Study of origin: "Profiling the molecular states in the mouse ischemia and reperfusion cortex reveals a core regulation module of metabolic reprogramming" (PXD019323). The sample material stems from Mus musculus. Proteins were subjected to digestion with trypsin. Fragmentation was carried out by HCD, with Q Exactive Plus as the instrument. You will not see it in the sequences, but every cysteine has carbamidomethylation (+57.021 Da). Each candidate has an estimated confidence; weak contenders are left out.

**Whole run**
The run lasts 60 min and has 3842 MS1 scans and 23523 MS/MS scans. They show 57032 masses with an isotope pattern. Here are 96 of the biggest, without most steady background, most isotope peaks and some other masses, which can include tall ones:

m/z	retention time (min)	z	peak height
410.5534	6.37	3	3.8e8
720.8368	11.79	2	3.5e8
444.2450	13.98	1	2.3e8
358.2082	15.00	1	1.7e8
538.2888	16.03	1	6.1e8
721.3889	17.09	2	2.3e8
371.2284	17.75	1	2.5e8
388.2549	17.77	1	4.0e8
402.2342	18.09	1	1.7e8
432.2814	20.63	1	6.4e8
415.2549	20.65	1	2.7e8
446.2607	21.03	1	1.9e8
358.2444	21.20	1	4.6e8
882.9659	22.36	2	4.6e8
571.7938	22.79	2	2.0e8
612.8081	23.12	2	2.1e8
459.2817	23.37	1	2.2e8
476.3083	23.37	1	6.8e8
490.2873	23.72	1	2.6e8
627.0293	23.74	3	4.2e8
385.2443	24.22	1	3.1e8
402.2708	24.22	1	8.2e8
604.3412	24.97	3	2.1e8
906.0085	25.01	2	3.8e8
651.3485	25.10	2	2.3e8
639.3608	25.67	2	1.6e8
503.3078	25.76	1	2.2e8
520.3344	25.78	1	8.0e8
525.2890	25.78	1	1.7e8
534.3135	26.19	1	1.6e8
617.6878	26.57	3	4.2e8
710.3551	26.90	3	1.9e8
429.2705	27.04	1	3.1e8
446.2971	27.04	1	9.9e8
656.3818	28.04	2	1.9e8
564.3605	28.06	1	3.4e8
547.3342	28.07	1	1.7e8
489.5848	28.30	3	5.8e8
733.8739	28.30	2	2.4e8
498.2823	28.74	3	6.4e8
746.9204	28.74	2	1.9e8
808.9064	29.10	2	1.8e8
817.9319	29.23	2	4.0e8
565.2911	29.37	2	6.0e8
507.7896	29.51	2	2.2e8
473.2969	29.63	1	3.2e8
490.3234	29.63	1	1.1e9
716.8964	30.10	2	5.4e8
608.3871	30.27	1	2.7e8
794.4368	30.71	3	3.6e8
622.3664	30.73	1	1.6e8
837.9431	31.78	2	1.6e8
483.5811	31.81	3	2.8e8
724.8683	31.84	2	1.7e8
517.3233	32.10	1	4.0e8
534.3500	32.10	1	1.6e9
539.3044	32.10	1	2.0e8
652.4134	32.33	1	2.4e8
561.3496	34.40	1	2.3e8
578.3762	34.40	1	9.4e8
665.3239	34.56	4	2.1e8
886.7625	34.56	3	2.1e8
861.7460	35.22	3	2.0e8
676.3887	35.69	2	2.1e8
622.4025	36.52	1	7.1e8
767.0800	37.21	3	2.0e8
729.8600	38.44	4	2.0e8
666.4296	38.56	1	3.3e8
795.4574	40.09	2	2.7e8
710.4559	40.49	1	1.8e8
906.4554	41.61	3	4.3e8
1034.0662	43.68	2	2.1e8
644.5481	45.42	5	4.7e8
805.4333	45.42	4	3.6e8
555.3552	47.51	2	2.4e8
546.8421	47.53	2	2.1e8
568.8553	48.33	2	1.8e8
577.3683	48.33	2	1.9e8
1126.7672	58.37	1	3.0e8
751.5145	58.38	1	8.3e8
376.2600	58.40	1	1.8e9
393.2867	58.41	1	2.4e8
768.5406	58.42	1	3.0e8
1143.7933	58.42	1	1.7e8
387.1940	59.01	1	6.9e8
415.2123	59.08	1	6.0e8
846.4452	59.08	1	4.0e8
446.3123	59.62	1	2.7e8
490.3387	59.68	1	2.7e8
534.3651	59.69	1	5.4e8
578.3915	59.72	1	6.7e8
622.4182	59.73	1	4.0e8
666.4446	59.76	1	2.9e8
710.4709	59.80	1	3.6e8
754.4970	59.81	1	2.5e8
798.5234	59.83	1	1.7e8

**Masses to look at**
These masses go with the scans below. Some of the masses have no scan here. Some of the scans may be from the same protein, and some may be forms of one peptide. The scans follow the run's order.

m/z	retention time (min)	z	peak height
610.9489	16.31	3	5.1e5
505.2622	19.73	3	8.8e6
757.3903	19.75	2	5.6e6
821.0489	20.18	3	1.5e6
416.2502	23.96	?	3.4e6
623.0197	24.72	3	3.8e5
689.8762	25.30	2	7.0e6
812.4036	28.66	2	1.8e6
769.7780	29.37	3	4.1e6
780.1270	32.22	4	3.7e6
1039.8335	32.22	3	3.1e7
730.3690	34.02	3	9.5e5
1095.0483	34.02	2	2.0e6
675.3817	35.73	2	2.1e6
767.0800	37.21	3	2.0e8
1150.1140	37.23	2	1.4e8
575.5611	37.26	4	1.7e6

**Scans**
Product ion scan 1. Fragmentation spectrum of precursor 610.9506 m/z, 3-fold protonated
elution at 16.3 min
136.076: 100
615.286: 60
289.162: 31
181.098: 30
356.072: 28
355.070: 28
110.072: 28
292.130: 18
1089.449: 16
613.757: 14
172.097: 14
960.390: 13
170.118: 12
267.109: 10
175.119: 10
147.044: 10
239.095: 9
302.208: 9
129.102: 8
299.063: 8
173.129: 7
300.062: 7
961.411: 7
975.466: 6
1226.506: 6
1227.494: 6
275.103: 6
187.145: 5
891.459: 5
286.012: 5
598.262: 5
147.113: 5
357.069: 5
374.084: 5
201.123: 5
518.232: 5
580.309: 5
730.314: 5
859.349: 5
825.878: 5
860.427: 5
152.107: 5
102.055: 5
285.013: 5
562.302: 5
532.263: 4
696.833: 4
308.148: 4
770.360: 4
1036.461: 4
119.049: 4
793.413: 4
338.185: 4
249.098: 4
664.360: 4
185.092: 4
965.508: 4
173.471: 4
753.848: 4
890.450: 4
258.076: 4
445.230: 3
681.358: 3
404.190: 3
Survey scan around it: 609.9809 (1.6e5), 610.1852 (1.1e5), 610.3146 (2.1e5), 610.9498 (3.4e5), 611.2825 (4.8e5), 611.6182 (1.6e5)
Matched peaks:
- y1, 175.119
- y2, 289.162
- y3, 404.190
- y4, 518.232
- y5, 615.286
- y5²⁺, 308.148
- y6, 730.314
- y7, 859.349
- y9, 1089.449
- y10, 1226.506
- y10²⁺, 613.757
- y13²⁺, 770.360
- b2, 292.130
- y5-NH3, 598.262
- y14-NH3²⁺, 825.878
- b2-NH3, 275.103
- internal-LS-CO, 173.129
- internal-LS, 201.123
- internal-HE-H2O, 249.098
- internal-HE, 267.109
- internal-SIH, 338.185
- E immonium, 102.055
- H immonium, 110.072
- Y immonium, 136.076
Peptide candidates: {"YQLSIHETEDPNDNR": 0.99}
Protein: Sodium/potassium-transporting ATPase subunit alpha-3 (Atp1a3, Q6PIC6)

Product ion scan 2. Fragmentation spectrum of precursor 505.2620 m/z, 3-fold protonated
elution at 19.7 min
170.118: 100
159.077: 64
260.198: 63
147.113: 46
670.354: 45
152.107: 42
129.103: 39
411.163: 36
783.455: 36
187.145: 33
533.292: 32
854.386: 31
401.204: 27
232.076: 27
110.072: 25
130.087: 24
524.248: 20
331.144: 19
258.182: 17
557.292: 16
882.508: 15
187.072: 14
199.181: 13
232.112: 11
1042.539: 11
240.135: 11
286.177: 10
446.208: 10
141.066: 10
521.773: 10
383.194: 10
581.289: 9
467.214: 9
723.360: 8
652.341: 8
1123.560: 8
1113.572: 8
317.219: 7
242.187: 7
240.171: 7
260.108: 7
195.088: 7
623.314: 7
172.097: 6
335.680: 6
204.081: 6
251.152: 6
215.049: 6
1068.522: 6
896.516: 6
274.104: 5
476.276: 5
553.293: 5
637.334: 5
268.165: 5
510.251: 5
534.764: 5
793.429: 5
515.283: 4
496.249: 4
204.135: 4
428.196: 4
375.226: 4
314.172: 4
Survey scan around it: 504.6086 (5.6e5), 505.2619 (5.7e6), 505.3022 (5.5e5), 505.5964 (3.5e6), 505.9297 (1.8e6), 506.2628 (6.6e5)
Matched peaks:
- y1, 147.113
- y2, 260.198
- y3, 375.226
- y4, 476.276
- y5, 533.292
- y6, 670.354
- y6²⁺, 335.680
- y8, 882.508
- y9, 1042.539
- y9²⁺, 521.773
- y10, 1113.572
- y10²⁺, 557.292
- b2, 187.072
- b3, 401.204
- y1-H2O, 129.103
- y1-NH3, 130.087
- y2-H2O, 242.187
- y5-H2O, 515.283
- y6-H2O, 652.341
- b3-H2O, 383.194
- a2, 159.077
- internal-HG, 195.088
- internal-AC-CO, 204.081
- internal-AC, 232.076
- internal-CV-CO, 232.112
- internal-IH, 251.152
- internal-AK[hydroxyisobutyryl]-CO, 258.182
- internal-CV, 260.108
- internal-GTD, 274.104
- internal-AK[hydroxyisobutyryl], 286.177
- internal-ACV, 331.144
- internal-HGTD, 411.163
- internal-K[hydroxyisobutyryl]AC, 446.208
- internal-CVIH, 510.251
- H immonium, 110.072
Peptide candidates: {"DAK[hydroxyisobutyryl]ACVIHGTDLK": 0.90}
Protein: Sodium/potassium-transporting ATPase subunit alpha-3 (Atp1a3, Q6PIC6)

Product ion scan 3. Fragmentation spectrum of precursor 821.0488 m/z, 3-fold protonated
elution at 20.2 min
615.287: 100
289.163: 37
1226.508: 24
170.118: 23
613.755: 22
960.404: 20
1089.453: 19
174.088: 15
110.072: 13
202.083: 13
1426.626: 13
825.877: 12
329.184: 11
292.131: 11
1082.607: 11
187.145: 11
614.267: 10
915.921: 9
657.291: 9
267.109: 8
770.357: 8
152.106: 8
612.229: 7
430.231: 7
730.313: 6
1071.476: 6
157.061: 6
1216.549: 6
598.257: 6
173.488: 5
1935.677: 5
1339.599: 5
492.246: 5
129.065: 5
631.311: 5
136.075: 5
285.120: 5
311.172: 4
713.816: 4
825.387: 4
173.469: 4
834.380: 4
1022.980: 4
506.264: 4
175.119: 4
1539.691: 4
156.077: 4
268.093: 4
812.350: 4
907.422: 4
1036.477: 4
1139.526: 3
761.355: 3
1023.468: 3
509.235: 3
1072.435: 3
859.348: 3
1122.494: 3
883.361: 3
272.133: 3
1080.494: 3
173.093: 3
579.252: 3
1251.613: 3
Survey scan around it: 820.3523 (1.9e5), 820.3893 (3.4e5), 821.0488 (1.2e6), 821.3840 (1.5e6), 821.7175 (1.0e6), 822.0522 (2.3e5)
Against scan 1, the neutral mass is about 630.29 Da heavier. Shared peaks include that scan's y2, y5, y6, y7, y9, y10, y10²⁺ and y13²⁺.
Matched peaks:
- y1, 175.119
- y2, 289.163
- y5, 615.287
- y6, 730.313
- y7, 859.348
- y8, 960.404
- y9, 1089.453
- y10, 1226.508
- y10²⁺, 613.755
- y11, 1339.599
- y12, 1426.626
- y12²⁺, 713.816
- y13, 1539.691
- y13²⁺, 770.357
- y14²⁺, 834.380
- y15²⁺, 915.921
- y16²⁺, 1022.980
- b2, 202.083
- b5, 631.311
- y2-NH3, 272.133
- y5-NH3, 598.257
- y9-NH3, 1072.435
- y13-H2O²⁺, 761.355
- y14-H2O²⁺, 825.387
- y14-NH3²⁺, 825.877
- y17-NH3²⁺, 1071.476
- b3-H2O, 285.120
- b5-NH3, 614.267
- a2, 174.088
- internal-HE, 267.109
- internal-YQ, 292.131
- internal-NK[hydroxyisobutyryl], 329.184
- internal-TNK[hydroxyisobutyryl], 430.231
- internal-NK[hydroxyisobutyryl]Y, 492.246
- internal-K[hydroxyisobutyryl]YQ, 506.264
- H immonium, 110.072
- Y immonium, 136.075
Peptide candidates: {"NSTNK[hydroxyisobutyryl]YQLSIHETEDPNDNR": 0.90}
Protein: Sodium/potassium-transporting ATPase subunit alpha-3 (Atp1a3, Q6PIC6)

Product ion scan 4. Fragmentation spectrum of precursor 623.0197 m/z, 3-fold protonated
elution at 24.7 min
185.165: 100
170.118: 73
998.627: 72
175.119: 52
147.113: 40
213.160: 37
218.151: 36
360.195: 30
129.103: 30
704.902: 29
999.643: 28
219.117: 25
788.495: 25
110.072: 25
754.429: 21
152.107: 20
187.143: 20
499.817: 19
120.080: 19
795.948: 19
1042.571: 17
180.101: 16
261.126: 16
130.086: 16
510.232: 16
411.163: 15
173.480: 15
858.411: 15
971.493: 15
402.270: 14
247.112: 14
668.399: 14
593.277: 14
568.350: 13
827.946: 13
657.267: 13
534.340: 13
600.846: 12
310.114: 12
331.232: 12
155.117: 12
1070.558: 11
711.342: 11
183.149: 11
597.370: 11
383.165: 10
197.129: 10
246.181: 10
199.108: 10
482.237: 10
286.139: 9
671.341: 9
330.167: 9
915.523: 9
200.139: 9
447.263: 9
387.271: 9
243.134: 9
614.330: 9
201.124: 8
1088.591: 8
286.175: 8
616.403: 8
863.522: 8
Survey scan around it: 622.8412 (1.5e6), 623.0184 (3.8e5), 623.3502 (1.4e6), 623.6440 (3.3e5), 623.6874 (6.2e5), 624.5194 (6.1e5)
Matched peaks:
- y1, 147.113
- y2, 218.151
- y3, 331.232
- y4, 402.270
- y5, 616.403
- y7, 788.495
- y9, 998.627
- y9²⁺, 499.817
- y10²⁺, 568.350
- y14²⁺, 754.429
- y15²⁺, 827.946
- b2, 213.160
- b3, 360.195
- y1-H2O, 129.103
- y1-NH3, 130.086
- y2-H2O, 200.139
- y2-NH3, 201.124
- y15-CH4SO²⁺, 795.948
- a2, 185.165
- internal-M[Oxidation]V-CO, 219.117
- internal-M[Oxidation]V, 247.112
- internal-IM[Oxidation], 261.126
- internal-AK[hydroxyisobutyryl], 286.175
- internal-GDH, 310.114
- internal-TGDH, 411.163
- internal-PITAK[hydroxyisobutyryl]A, 668.399
- H immonium, 110.072
Peptide candidates: {"VIM[Oxidation]VTGDHPITAK[hydroxyisobutyryl]AIAK": 0.90}
Protein: Sodium/potassium-transporting ATPase subunit alpha-3 (Atp1a3, Q6PIC6) (or a close relative)

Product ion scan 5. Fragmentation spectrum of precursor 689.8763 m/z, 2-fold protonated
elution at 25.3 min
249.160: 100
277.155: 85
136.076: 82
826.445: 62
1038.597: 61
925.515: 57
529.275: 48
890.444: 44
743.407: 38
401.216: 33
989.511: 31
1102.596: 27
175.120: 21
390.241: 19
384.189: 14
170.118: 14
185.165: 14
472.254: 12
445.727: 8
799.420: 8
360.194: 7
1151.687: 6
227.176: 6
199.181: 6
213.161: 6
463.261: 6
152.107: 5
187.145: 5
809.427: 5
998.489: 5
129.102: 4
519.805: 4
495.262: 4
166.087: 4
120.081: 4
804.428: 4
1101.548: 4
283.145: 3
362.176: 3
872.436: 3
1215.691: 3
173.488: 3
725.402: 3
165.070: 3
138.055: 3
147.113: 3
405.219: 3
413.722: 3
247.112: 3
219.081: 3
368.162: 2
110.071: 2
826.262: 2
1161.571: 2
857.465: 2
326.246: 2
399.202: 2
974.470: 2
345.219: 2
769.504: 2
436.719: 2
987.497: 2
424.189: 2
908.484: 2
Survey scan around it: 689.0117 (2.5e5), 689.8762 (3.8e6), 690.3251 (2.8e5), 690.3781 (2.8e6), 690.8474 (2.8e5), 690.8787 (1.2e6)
Matched peaks:
- y1, 175.120
- y3, 401.216
- y4, 472.254
- y5, 529.275
- y6, 743.407
- y7, 890.444
- y7²⁺, 445.727
- y8, 989.511
- y8²⁺, 495.262
- y9, 1102.596
- y10, 1215.691
- b2, 277.155
- b3, 390.241
- y3-NH3, 384.189
- y6-H2O, 725.402
- y7-CH4SO, 826.445
- y7-H2O, 872.436
- y7-H2O²⁺, 436.719
- y8-CH4SO, 925.515
- y8-CH4SO²⁺, 463.261
- y9-CH4SO, 1038.597
- y10-CH4SO, 1151.687
- a2, 249.160
- internal-LV-CO, 185.165
- internal-LL-CO, 199.181
- internal-LV, 213.161
- internal-LL, 227.176
- internal-VM[Oxidation], 247.112
- internal-LLV, 326.246
- internal-LVM[Oxidation], 360.194
- internal-M[Oxidation]K[hydroxyisobutyryl], 362.176
- Y immonium, 136.076
Peptide candidates: {"YLLVM[Oxidation]K[hydroxyisobutyryl]GAPER": 0.90}
Protein: Sodium/potassium-transporting ATPase subunit alpha-3 (Atp1a3, Q6PIC6)

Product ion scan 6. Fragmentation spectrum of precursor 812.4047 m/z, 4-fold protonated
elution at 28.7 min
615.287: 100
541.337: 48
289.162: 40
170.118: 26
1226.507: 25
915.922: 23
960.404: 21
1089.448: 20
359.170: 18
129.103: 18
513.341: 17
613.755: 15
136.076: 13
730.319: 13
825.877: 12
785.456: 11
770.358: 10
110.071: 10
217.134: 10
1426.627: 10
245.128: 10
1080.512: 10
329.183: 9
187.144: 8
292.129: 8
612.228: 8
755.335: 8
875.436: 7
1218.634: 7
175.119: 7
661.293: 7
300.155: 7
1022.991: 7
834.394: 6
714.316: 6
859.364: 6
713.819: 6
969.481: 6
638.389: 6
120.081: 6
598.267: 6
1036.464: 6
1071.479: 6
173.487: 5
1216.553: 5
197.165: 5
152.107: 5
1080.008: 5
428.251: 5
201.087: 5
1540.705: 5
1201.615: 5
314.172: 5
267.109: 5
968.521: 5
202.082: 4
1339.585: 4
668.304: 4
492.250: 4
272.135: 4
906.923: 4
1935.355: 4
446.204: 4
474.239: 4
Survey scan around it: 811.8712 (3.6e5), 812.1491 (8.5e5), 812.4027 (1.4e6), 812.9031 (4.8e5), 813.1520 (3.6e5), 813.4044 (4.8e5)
Matched peaks:
- y1, 175.119
- y2, 289.162
- y5, 615.287
- y6, 730.319
- y7, 859.364
- y8, 960.404
- y9, 1089.448
- y10, 1226.507
- y10²⁺, 613.755
- y11, 1339.585
- y12, 1426.627
- y12²⁺, 713.819
- y13²⁺, 770.358
- y14²⁺, 834.394
- y15²⁺, 915.922
- y16²⁺, 1022.991
- y17²⁺, 1080.008
- b4, 428.251
- b5, 541.337
- b6, 638.389
- b7, 785.456
- b11, 1201.615
- y2-NH3, 272.135
- y5-NH3, 598.267
- y11-H2O²⁺, 661.293
- y14-NH3²⁺, 825.877
- y15-H2O²⁺, 906.923
- y17-NH3²⁺, 1071.479
- b9-H2O, 968.521
- a5, 513.341
- internal-AE, 201.087
- internal-NS, 202.082
- internal-PF-CO, 217.134
- internal-PF, 245.128
- internal-HE, 267.109
- internal-YQ, 292.129
- internal-VAE, 300.155
- internal-AEI, 314.172
- internal-NK[hydroxyisobutyryl], 329.183
- internal-PFN, 359.170
- internal-PFNS, 446.204
- internal-NK[hydroxyisobutyryl]Y, 492.250
- H immonium, 110.071
- F immonium, 120.081
- Y immonium, 136.076
- y12²⁺ iso1, 714.316
- y17²⁺ iso1, 1080.512
Peptide candidates: {"KVAEIPFNSTNK[hydroxyisobutyryl]YQLSIHETEDPNDNR via the M+1 peak": 0.90}
Protein: Sodium/potassium-transporting ATPase subunit alpha-3 (Atp1a3, Q6PIC6)

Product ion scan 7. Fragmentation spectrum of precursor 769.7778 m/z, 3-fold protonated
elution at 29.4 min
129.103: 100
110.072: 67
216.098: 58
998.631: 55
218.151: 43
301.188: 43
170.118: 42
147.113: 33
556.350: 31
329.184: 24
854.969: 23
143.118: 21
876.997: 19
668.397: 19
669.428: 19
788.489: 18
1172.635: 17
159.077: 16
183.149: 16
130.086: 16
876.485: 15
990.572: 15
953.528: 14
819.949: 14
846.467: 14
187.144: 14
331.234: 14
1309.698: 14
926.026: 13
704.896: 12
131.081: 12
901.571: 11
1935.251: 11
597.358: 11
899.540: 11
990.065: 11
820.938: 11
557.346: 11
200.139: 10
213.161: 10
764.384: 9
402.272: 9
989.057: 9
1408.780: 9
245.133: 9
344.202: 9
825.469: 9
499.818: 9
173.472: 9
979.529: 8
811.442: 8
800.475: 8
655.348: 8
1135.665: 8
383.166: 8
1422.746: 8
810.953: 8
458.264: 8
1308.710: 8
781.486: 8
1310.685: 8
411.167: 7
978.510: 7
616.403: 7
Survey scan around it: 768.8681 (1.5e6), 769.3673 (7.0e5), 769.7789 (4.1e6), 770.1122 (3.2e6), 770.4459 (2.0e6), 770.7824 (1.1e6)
Compared with scan 4, the neutral mass is about 440.27 Da heavier. Recurring here: scan 4's y1, y2, y3, y4, y5, y7, y9 and y9²⁺. Shifted by that mass: that scan's b3 to 800.475 (b8 here).
Matched peaks:
- y1, 147.113
- y2, 218.151
- y3, 331.234
- y4, 402.272
- y5, 616.403
- y7, 788.489
- y8, 901.571
- y9, 998.631
- y9²⁺, 499.818
- y13, 1408.780
- y13²⁺, 704.896
- y15²⁺, 819.949
- y16²⁺, 876.485
- y17²⁺, 926.026
- y18²⁺, 990.065
- b2, 159.077
- b3, 216.098
- b4, 329.184
- b6, 556.350
- b7, 669.428
- b8, 800.475
- b9, 899.540
- b12, 1172.635
- b13, 1309.698
- b13²⁺, 655.348
- b16²⁺, 810.953
- b17²⁺, 846.467
- b18²⁺, 953.528
- b19²⁺, 989.057
- y1-H2O, 129.103
- y1-NH3, 130.086
- y2-H2O, 200.139
- y15-NH3²⁺, 811.442
- a2, 131.081
- a4, 301.188
- internal-VI, 213.161
- internal-IM, 245.133
- internal-VIM, 344.202
- internal-TAK[hydroxyisobutyryl]A, 458.264
- internal-PITAK[hydroxyisobutyryl], 597.358
- internal-PITAK[hydroxyisobutyryl]A, 668.397
- H immonium, 110.072
- y18²⁺ iso1, 990.572
Peptide candidates: {"SAGIKVIMVTGDHPITAK[hydroxyisobutyryl]AIAK": 0.90}
Protein: Sodium/potassium-transporting ATPase subunit alpha-3 (Atp1a3, Q6PIC6) (or a close relative)

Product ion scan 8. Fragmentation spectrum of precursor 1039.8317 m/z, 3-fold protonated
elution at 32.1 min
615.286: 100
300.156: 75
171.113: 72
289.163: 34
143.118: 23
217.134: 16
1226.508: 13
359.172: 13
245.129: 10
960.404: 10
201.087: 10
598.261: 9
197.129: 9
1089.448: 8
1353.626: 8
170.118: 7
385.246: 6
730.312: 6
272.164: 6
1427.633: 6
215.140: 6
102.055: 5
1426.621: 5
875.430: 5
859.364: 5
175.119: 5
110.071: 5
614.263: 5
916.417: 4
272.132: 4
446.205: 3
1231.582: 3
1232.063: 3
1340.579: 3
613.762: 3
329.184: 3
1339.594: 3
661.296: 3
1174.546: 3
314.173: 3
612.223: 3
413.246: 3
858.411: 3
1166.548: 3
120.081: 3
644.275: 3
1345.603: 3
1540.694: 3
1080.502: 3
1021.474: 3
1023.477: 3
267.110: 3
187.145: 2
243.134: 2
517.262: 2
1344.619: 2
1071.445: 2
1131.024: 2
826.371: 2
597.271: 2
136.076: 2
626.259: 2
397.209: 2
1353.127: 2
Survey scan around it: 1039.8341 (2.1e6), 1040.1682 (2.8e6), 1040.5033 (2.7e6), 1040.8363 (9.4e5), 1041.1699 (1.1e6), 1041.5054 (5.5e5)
Compared with scan 3, the neutral mass is about 656.35 Da heavier. The peaks in common include that scan's y6, y7, y8, y9, y10, y10²⁺, y11 and y12.
Matched peaks:
- y1, 175.119
- y2, 289.163
- y5, 615.286
- y6, 730.312
- y7, 859.364
- y8, 960.404
- y9, 1089.448
- y10, 1226.508
- y10²⁺, 613.762
- y11, 1339.594
- y12, 1426.621
- y22²⁺, 1353.127
- b2, 171.113
- b3, 300.156
- y5-H2O, 597.271
- y5-NH3, 598.261
- y9-H2O, 1071.445
- y11-H2O²⁺, 661.296
- y22-NH3²⁺, 1344.619
- a2, 143.118
- a3, 272.164
- internal-AE, 201.087
- internal-EI-CO, 215.140
- internal-PF-CO, 217.134
- internal-EI, 243.134
- internal-PF, 245.129
- internal-HE, 267.110
- internal-AEI, 314.173
- internal-NK[hydroxyisobutyryl], 329.184
- internal-PFN, 359.172
- internal-PFNS, 446.205
- internal-STNK[hydroxyisobutyryl], 517.262
- E immonium, 102.055
- H immonium, 110.071
- F immonium, 120.081
- Y immonium, 136.076
- y10²⁺ iso1, 614.263
- y12 iso1, 1427.633
Peptide candidates: {"VAEIPFNSTNK[hydroxyisobutyryl]YQLSIHETEDPNDNR": 0.75}
Protein: Sodium/potassium-transporting ATPase subunit alpha-3 (Atp1a3, Q6PIC6), if the peptide is right

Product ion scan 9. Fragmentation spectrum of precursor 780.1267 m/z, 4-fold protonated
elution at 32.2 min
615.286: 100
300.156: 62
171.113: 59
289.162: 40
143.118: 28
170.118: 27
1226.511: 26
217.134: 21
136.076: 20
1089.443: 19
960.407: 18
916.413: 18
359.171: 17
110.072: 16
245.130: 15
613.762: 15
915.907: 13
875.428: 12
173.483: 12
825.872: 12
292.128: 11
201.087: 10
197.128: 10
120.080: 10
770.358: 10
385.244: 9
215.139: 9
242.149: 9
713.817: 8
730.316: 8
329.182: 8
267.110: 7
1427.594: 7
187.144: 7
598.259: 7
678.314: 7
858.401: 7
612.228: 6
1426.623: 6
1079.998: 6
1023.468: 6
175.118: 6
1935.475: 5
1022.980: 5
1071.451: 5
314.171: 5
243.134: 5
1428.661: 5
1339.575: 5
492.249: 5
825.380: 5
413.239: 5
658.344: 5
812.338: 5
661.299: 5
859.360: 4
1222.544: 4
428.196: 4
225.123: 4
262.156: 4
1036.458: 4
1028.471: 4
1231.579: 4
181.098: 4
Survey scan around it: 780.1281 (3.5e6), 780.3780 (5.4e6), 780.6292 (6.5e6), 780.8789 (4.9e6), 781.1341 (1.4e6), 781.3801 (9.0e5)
Against scan 3, this peptide measures about 656.35 Da heavier. Recurring here: that scan's y10, y10²⁺, y11, y12, y12²⁺, y13²⁺, y15²⁺ and y16²⁺.
Matched peaks:
- y1, 175.118
- y2, 289.162
- y5, 615.286
- y6, 730.316
- y7, 859.360
- y8, 960.407
- y9, 1089.443
- y10, 1226.511
- y10²⁺, 613.762
- y11, 1339.575
- y12, 1426.623
- y12²⁺, 713.817
- y13²⁺, 770.358
- y15²⁺, 915.907
- y16²⁺, 1022.980
- y17²⁺, 1079.998
- b2, 171.113
- b3, 300.156
- b4, 413.239
- y5-NH3, 598.259
- y9-H2O, 1071.451
- y11-H2O²⁺, 661.299
- y14-H2O²⁺, 825.380
- y14-NH3²⁺, 825.872
- y20-NH3²⁺, 1222.544
- a2, 143.118
- a4, 385.244
- internal-AE, 201.087
- internal-EI-CO, 215.139
- internal-PF-CO, 217.134
- internal-EI-H2O, 225.123
- internal-QL, 242.149
- internal-EI, 243.134
- internal-PF, 245.130
- internal-HE, 267.110
- internal-YQ, 292.128
- internal-AEI, 314.171
- internal-NK[hydroxyisobutyryl], 329.182
- internal-PFN, 359.171
- internal-NK[hydroxyisobutyryl]Y, 492.249
- H immonium, 110.072
- F immonium, 120.080
- Y immonium, 136.076
- y15²⁺ iso1, 916.413
Peptide candidates: {"VAEIPFNSTNK[hydroxyisobutyryl]YQLSIHETEDPNDNR": 0.90}
Protein: Sodium/potassium-transporting ATPase subunit alpha-3 (Atp1a3, Q6PIC6)

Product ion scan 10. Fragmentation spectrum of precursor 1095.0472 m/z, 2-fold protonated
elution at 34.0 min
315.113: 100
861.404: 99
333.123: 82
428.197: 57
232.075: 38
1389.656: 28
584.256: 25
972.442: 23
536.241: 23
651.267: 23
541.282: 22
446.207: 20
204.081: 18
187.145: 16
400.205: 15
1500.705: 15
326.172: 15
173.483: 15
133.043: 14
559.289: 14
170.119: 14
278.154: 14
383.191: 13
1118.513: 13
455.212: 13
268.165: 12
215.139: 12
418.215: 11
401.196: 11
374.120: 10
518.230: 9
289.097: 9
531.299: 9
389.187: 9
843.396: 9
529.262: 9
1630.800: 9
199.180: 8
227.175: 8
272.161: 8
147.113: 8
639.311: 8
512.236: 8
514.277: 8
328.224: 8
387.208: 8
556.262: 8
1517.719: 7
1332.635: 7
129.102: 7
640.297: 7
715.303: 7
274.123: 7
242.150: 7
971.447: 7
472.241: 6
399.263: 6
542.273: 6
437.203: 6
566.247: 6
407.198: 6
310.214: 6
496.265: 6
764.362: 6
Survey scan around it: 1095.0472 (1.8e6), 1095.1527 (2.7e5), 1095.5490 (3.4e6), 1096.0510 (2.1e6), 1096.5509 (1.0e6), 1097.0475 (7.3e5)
Matched peaks:
- y1, 147.113
- y2, 278.154
- y3, 407.198
- y4, 536.241
- y5, 651.267
- y7, 861.404
- y9, 1118.513
- y10, 1332.635
- y11, 1389.656
- y12, 1517.719
- y13, 1630.800
- b2, 232.075
- b3, 333.123
- b4, 446.207
- b5, 559.289
- y1-H2O, 129.102
- y3-H2O, 389.187
- y4-H2O, 518.230
- y7-H2O, 843.396
- y8-H2O, 971.447
- y8-NH3, 972.442
- b3-H2O, 315.113
- b4-H2O, 428.197
- b5-H2O, 541.282
- a1, 133.043
- a2, 204.081
- a4, 418.215
- a5, 531.299
- internal-TI-CO, 187.145
- internal-IL-CO, 199.180
- internal-TI, 215.139
- internal-IL, 227.175
- internal-LQ, 242.150
- internal-GK[hydroxyisobutyryl], 272.161
- internal-TIL-H2O, 310.214
- internal-PLD, 326.172
- internal-TIL, 328.224
- internal-DEE, 374.120
- internal-ATIL, 399.263
- internal-PLDE, 455.212
- internal-K[hydroxyisobutyryl]EQ, 472.241
- internal-QGK[hydroxyisobutyryl]E, 529.262
- internal-PLDEE, 584.256
- internal-PLDEEM, 715.303
Peptide candidates: {"CATILLQGK[hydroxyisobutyryl]EQPLDEEMK": 0.90}
Protein: Sodium/potassium-transporting ATPase subunit alpha-3 (Atp1a3, Q6PIC6)

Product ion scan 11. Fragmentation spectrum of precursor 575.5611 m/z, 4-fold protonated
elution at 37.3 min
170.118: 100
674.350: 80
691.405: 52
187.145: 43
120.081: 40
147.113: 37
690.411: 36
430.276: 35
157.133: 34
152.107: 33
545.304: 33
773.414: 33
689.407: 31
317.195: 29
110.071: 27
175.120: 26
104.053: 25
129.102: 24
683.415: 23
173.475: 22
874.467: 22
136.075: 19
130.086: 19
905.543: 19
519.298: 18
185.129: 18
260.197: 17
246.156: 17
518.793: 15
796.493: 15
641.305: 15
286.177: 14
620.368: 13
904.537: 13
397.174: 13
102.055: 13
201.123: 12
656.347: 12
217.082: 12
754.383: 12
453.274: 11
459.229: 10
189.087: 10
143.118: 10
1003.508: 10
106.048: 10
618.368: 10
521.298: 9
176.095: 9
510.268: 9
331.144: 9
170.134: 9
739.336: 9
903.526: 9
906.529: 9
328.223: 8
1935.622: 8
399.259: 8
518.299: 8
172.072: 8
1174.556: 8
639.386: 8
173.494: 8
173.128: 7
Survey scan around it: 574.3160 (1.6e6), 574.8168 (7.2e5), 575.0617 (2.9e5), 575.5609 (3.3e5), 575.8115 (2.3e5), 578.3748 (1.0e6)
Matched peaks:
- y1, 175.120
- y2, 246.156
- y3, 317.195
- y4, 430.276
- y5, 545.304
- y6, 674.350
- y7, 773.414
- y8, 874.467
- y9, 1003.508
- y11, 1174.556
- b2, 185.129
- b7, 683.415
- b8, 796.493
- y6-H2O, 656.347
- b4-NH3, 453.274
- a2, 157.133
- internal-IAK[hydroxyisobutyryl], 399.259
- E immonium, 102.055
Peptide candidates: {"AIAK[hydroxyisobutyryl]GVGIISEGNETVEDIAAR": 0.85}
Protein: Sodium/potassium-transporting ATPase subunit alpha-3 (Atp1a3, Q6PIC6) (or a close relative)

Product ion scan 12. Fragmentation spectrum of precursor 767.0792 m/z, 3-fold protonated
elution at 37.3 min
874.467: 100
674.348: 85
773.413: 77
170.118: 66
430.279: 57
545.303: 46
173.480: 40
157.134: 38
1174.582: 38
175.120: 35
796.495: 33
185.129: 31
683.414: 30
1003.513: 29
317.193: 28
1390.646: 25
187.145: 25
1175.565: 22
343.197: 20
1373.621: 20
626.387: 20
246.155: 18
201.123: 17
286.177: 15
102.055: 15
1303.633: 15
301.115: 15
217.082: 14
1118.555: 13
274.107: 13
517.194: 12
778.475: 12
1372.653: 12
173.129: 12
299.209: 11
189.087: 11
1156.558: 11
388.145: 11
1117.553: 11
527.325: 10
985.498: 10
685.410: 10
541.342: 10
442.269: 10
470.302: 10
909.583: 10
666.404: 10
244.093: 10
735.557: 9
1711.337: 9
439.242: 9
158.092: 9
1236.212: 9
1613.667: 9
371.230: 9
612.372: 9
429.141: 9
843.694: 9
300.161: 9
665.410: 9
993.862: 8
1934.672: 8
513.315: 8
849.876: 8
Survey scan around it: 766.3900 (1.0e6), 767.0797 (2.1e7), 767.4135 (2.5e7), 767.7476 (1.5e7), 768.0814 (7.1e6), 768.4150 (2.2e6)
Same neutral mass as scan 11, at another charge and at about the same time. Shared peaks include that scan's y3, y4, y5, y6, y7, y8, y9 and y11.
Matched peaks:
- y1, 175.120
- y2, 246.155
- y3, 317.193
- y4, 430.279
- y5, 545.303
- y6, 674.348
- y7, 773.413
- y8, 874.467
- y9, 1003.513
- y10, 1117.553
- y11, 1174.582
- y12, 1303.633
- y13, 1390.646
- b2, 185.129
- b4, 470.302
- b5, 527.325
- b6, 626.387
- b7, 683.414
- b8, 796.495
- b9, 909.583
- y1-NH3, 158.092
- y3-NH3, 300.161
- y9-H2O, 985.498
- y11-H2O, 1156.558
- y13-H2O, 1372.653
- y13-NH3, 1373.621
- b7-H2O, 665.410
- b8-H2O, 778.475
- a2, 157.134
- internal-IS-CO, 173.129
- internal-SE-CO, 189.087
- internal-IS, 201.123
- internal-SE, 217.082
- internal-NE, 244.093
- internal-SEG, 274.107
- internal-AK[hydroxyisobutyryl], 286.177
- internal-EGN, 301.115
- internal-AK[hydroxyisobutyryl]G, 343.197
- internal-K[hydroxyisobutyryl]GV, 371.230
- internal-SEGN, 388.145
- internal-AK[hydroxyisobutyryl]GV, 442.269
- E immonium, 102.055
- y10 iso1, 1118.555
Peptide candidates: {"AIAK[hydroxyisobutyryl]GVGIISEGNETVEDIAAR": 0.90}
Protein: Sodium/potassium-transporting ATPase subunit alpha-3 (Atp1a3, Q6PIC6) (or a close relative)

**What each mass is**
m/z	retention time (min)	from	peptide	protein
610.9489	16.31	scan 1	YQLSIHETEDPNDNR	Atp1a3
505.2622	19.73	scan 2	DAK[hydroxyisobutyryl]ACVIHGTDLK	Atp1a3
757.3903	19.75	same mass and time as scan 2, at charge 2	DAK[hydroxyisobutyryl]ACVIHGTDLK	Atp1a3
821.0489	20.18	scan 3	NSTNK[hydroxyisobutyryl]YQLSIHETEDPNDNR	Atp1a3
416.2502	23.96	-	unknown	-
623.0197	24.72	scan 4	VIM[Oxidation]VTGDHPITAK[hydroxyisobutyryl]AIAK	Atp1a3 (or a close relative)
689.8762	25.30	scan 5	YLLVM[Oxidation]K[hydroxyisobutyryl]GAPER	Atp1a3
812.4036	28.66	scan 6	KVAEIPFNSTNK[hydroxyisobutyryl]YQLSIHETEDPNDNR via the M+1 peak	Atp1a3
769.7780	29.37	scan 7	SAGIKVIMVTGDHPITAK[hydroxyisobutyryl]AIAK	Atp1a3 (or a close relative)
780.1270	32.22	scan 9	VAEIPFNSTNK[hydroxyisobutyryl]YQLSIHETEDPNDNR	Atp1a3
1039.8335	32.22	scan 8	VAEIPFNSTNK[hydroxyisobutyryl]YQLSIHETEDPNDNR (uncertain)	Atp1a3, if the peptide is right
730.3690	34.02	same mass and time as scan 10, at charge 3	CATILLQGK[hydroxyisobutyryl]EQPLDEEMK	Atp1a3
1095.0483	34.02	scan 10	CATILLQGK[hydroxyisobutyryl]EQPLDEEMK	Atp1a3
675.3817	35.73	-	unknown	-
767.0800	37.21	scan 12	AIAK[hydroxyisobutyryl]GVGIISEGNETVEDIAAR	Atp1a3 (or a close relative)
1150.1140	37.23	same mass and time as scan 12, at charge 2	AIAK[hydroxyisobutyryl]GVGIISEGNETVEDIAAR	Atp1a3 (or a close relative)
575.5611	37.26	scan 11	AIAK[hydroxyisobutyryl]GVGIISEGNETVEDIAAR	Atp1a3 (or a close relative)

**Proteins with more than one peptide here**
- Scans 1, 2, 3, 4, 5, 6, 7, 9, 10, 11 and 12: 10 peptides of Sodium/potassium-transporting ATPase subunit alpha-3 (Atp1a3, Q6PIC6). These scans cover residues 466-503, 508-525, 598-637 and 649-661 of its 1013 residues. 3 of the peptides could also come from a close relative. Scan 8 may belong here too.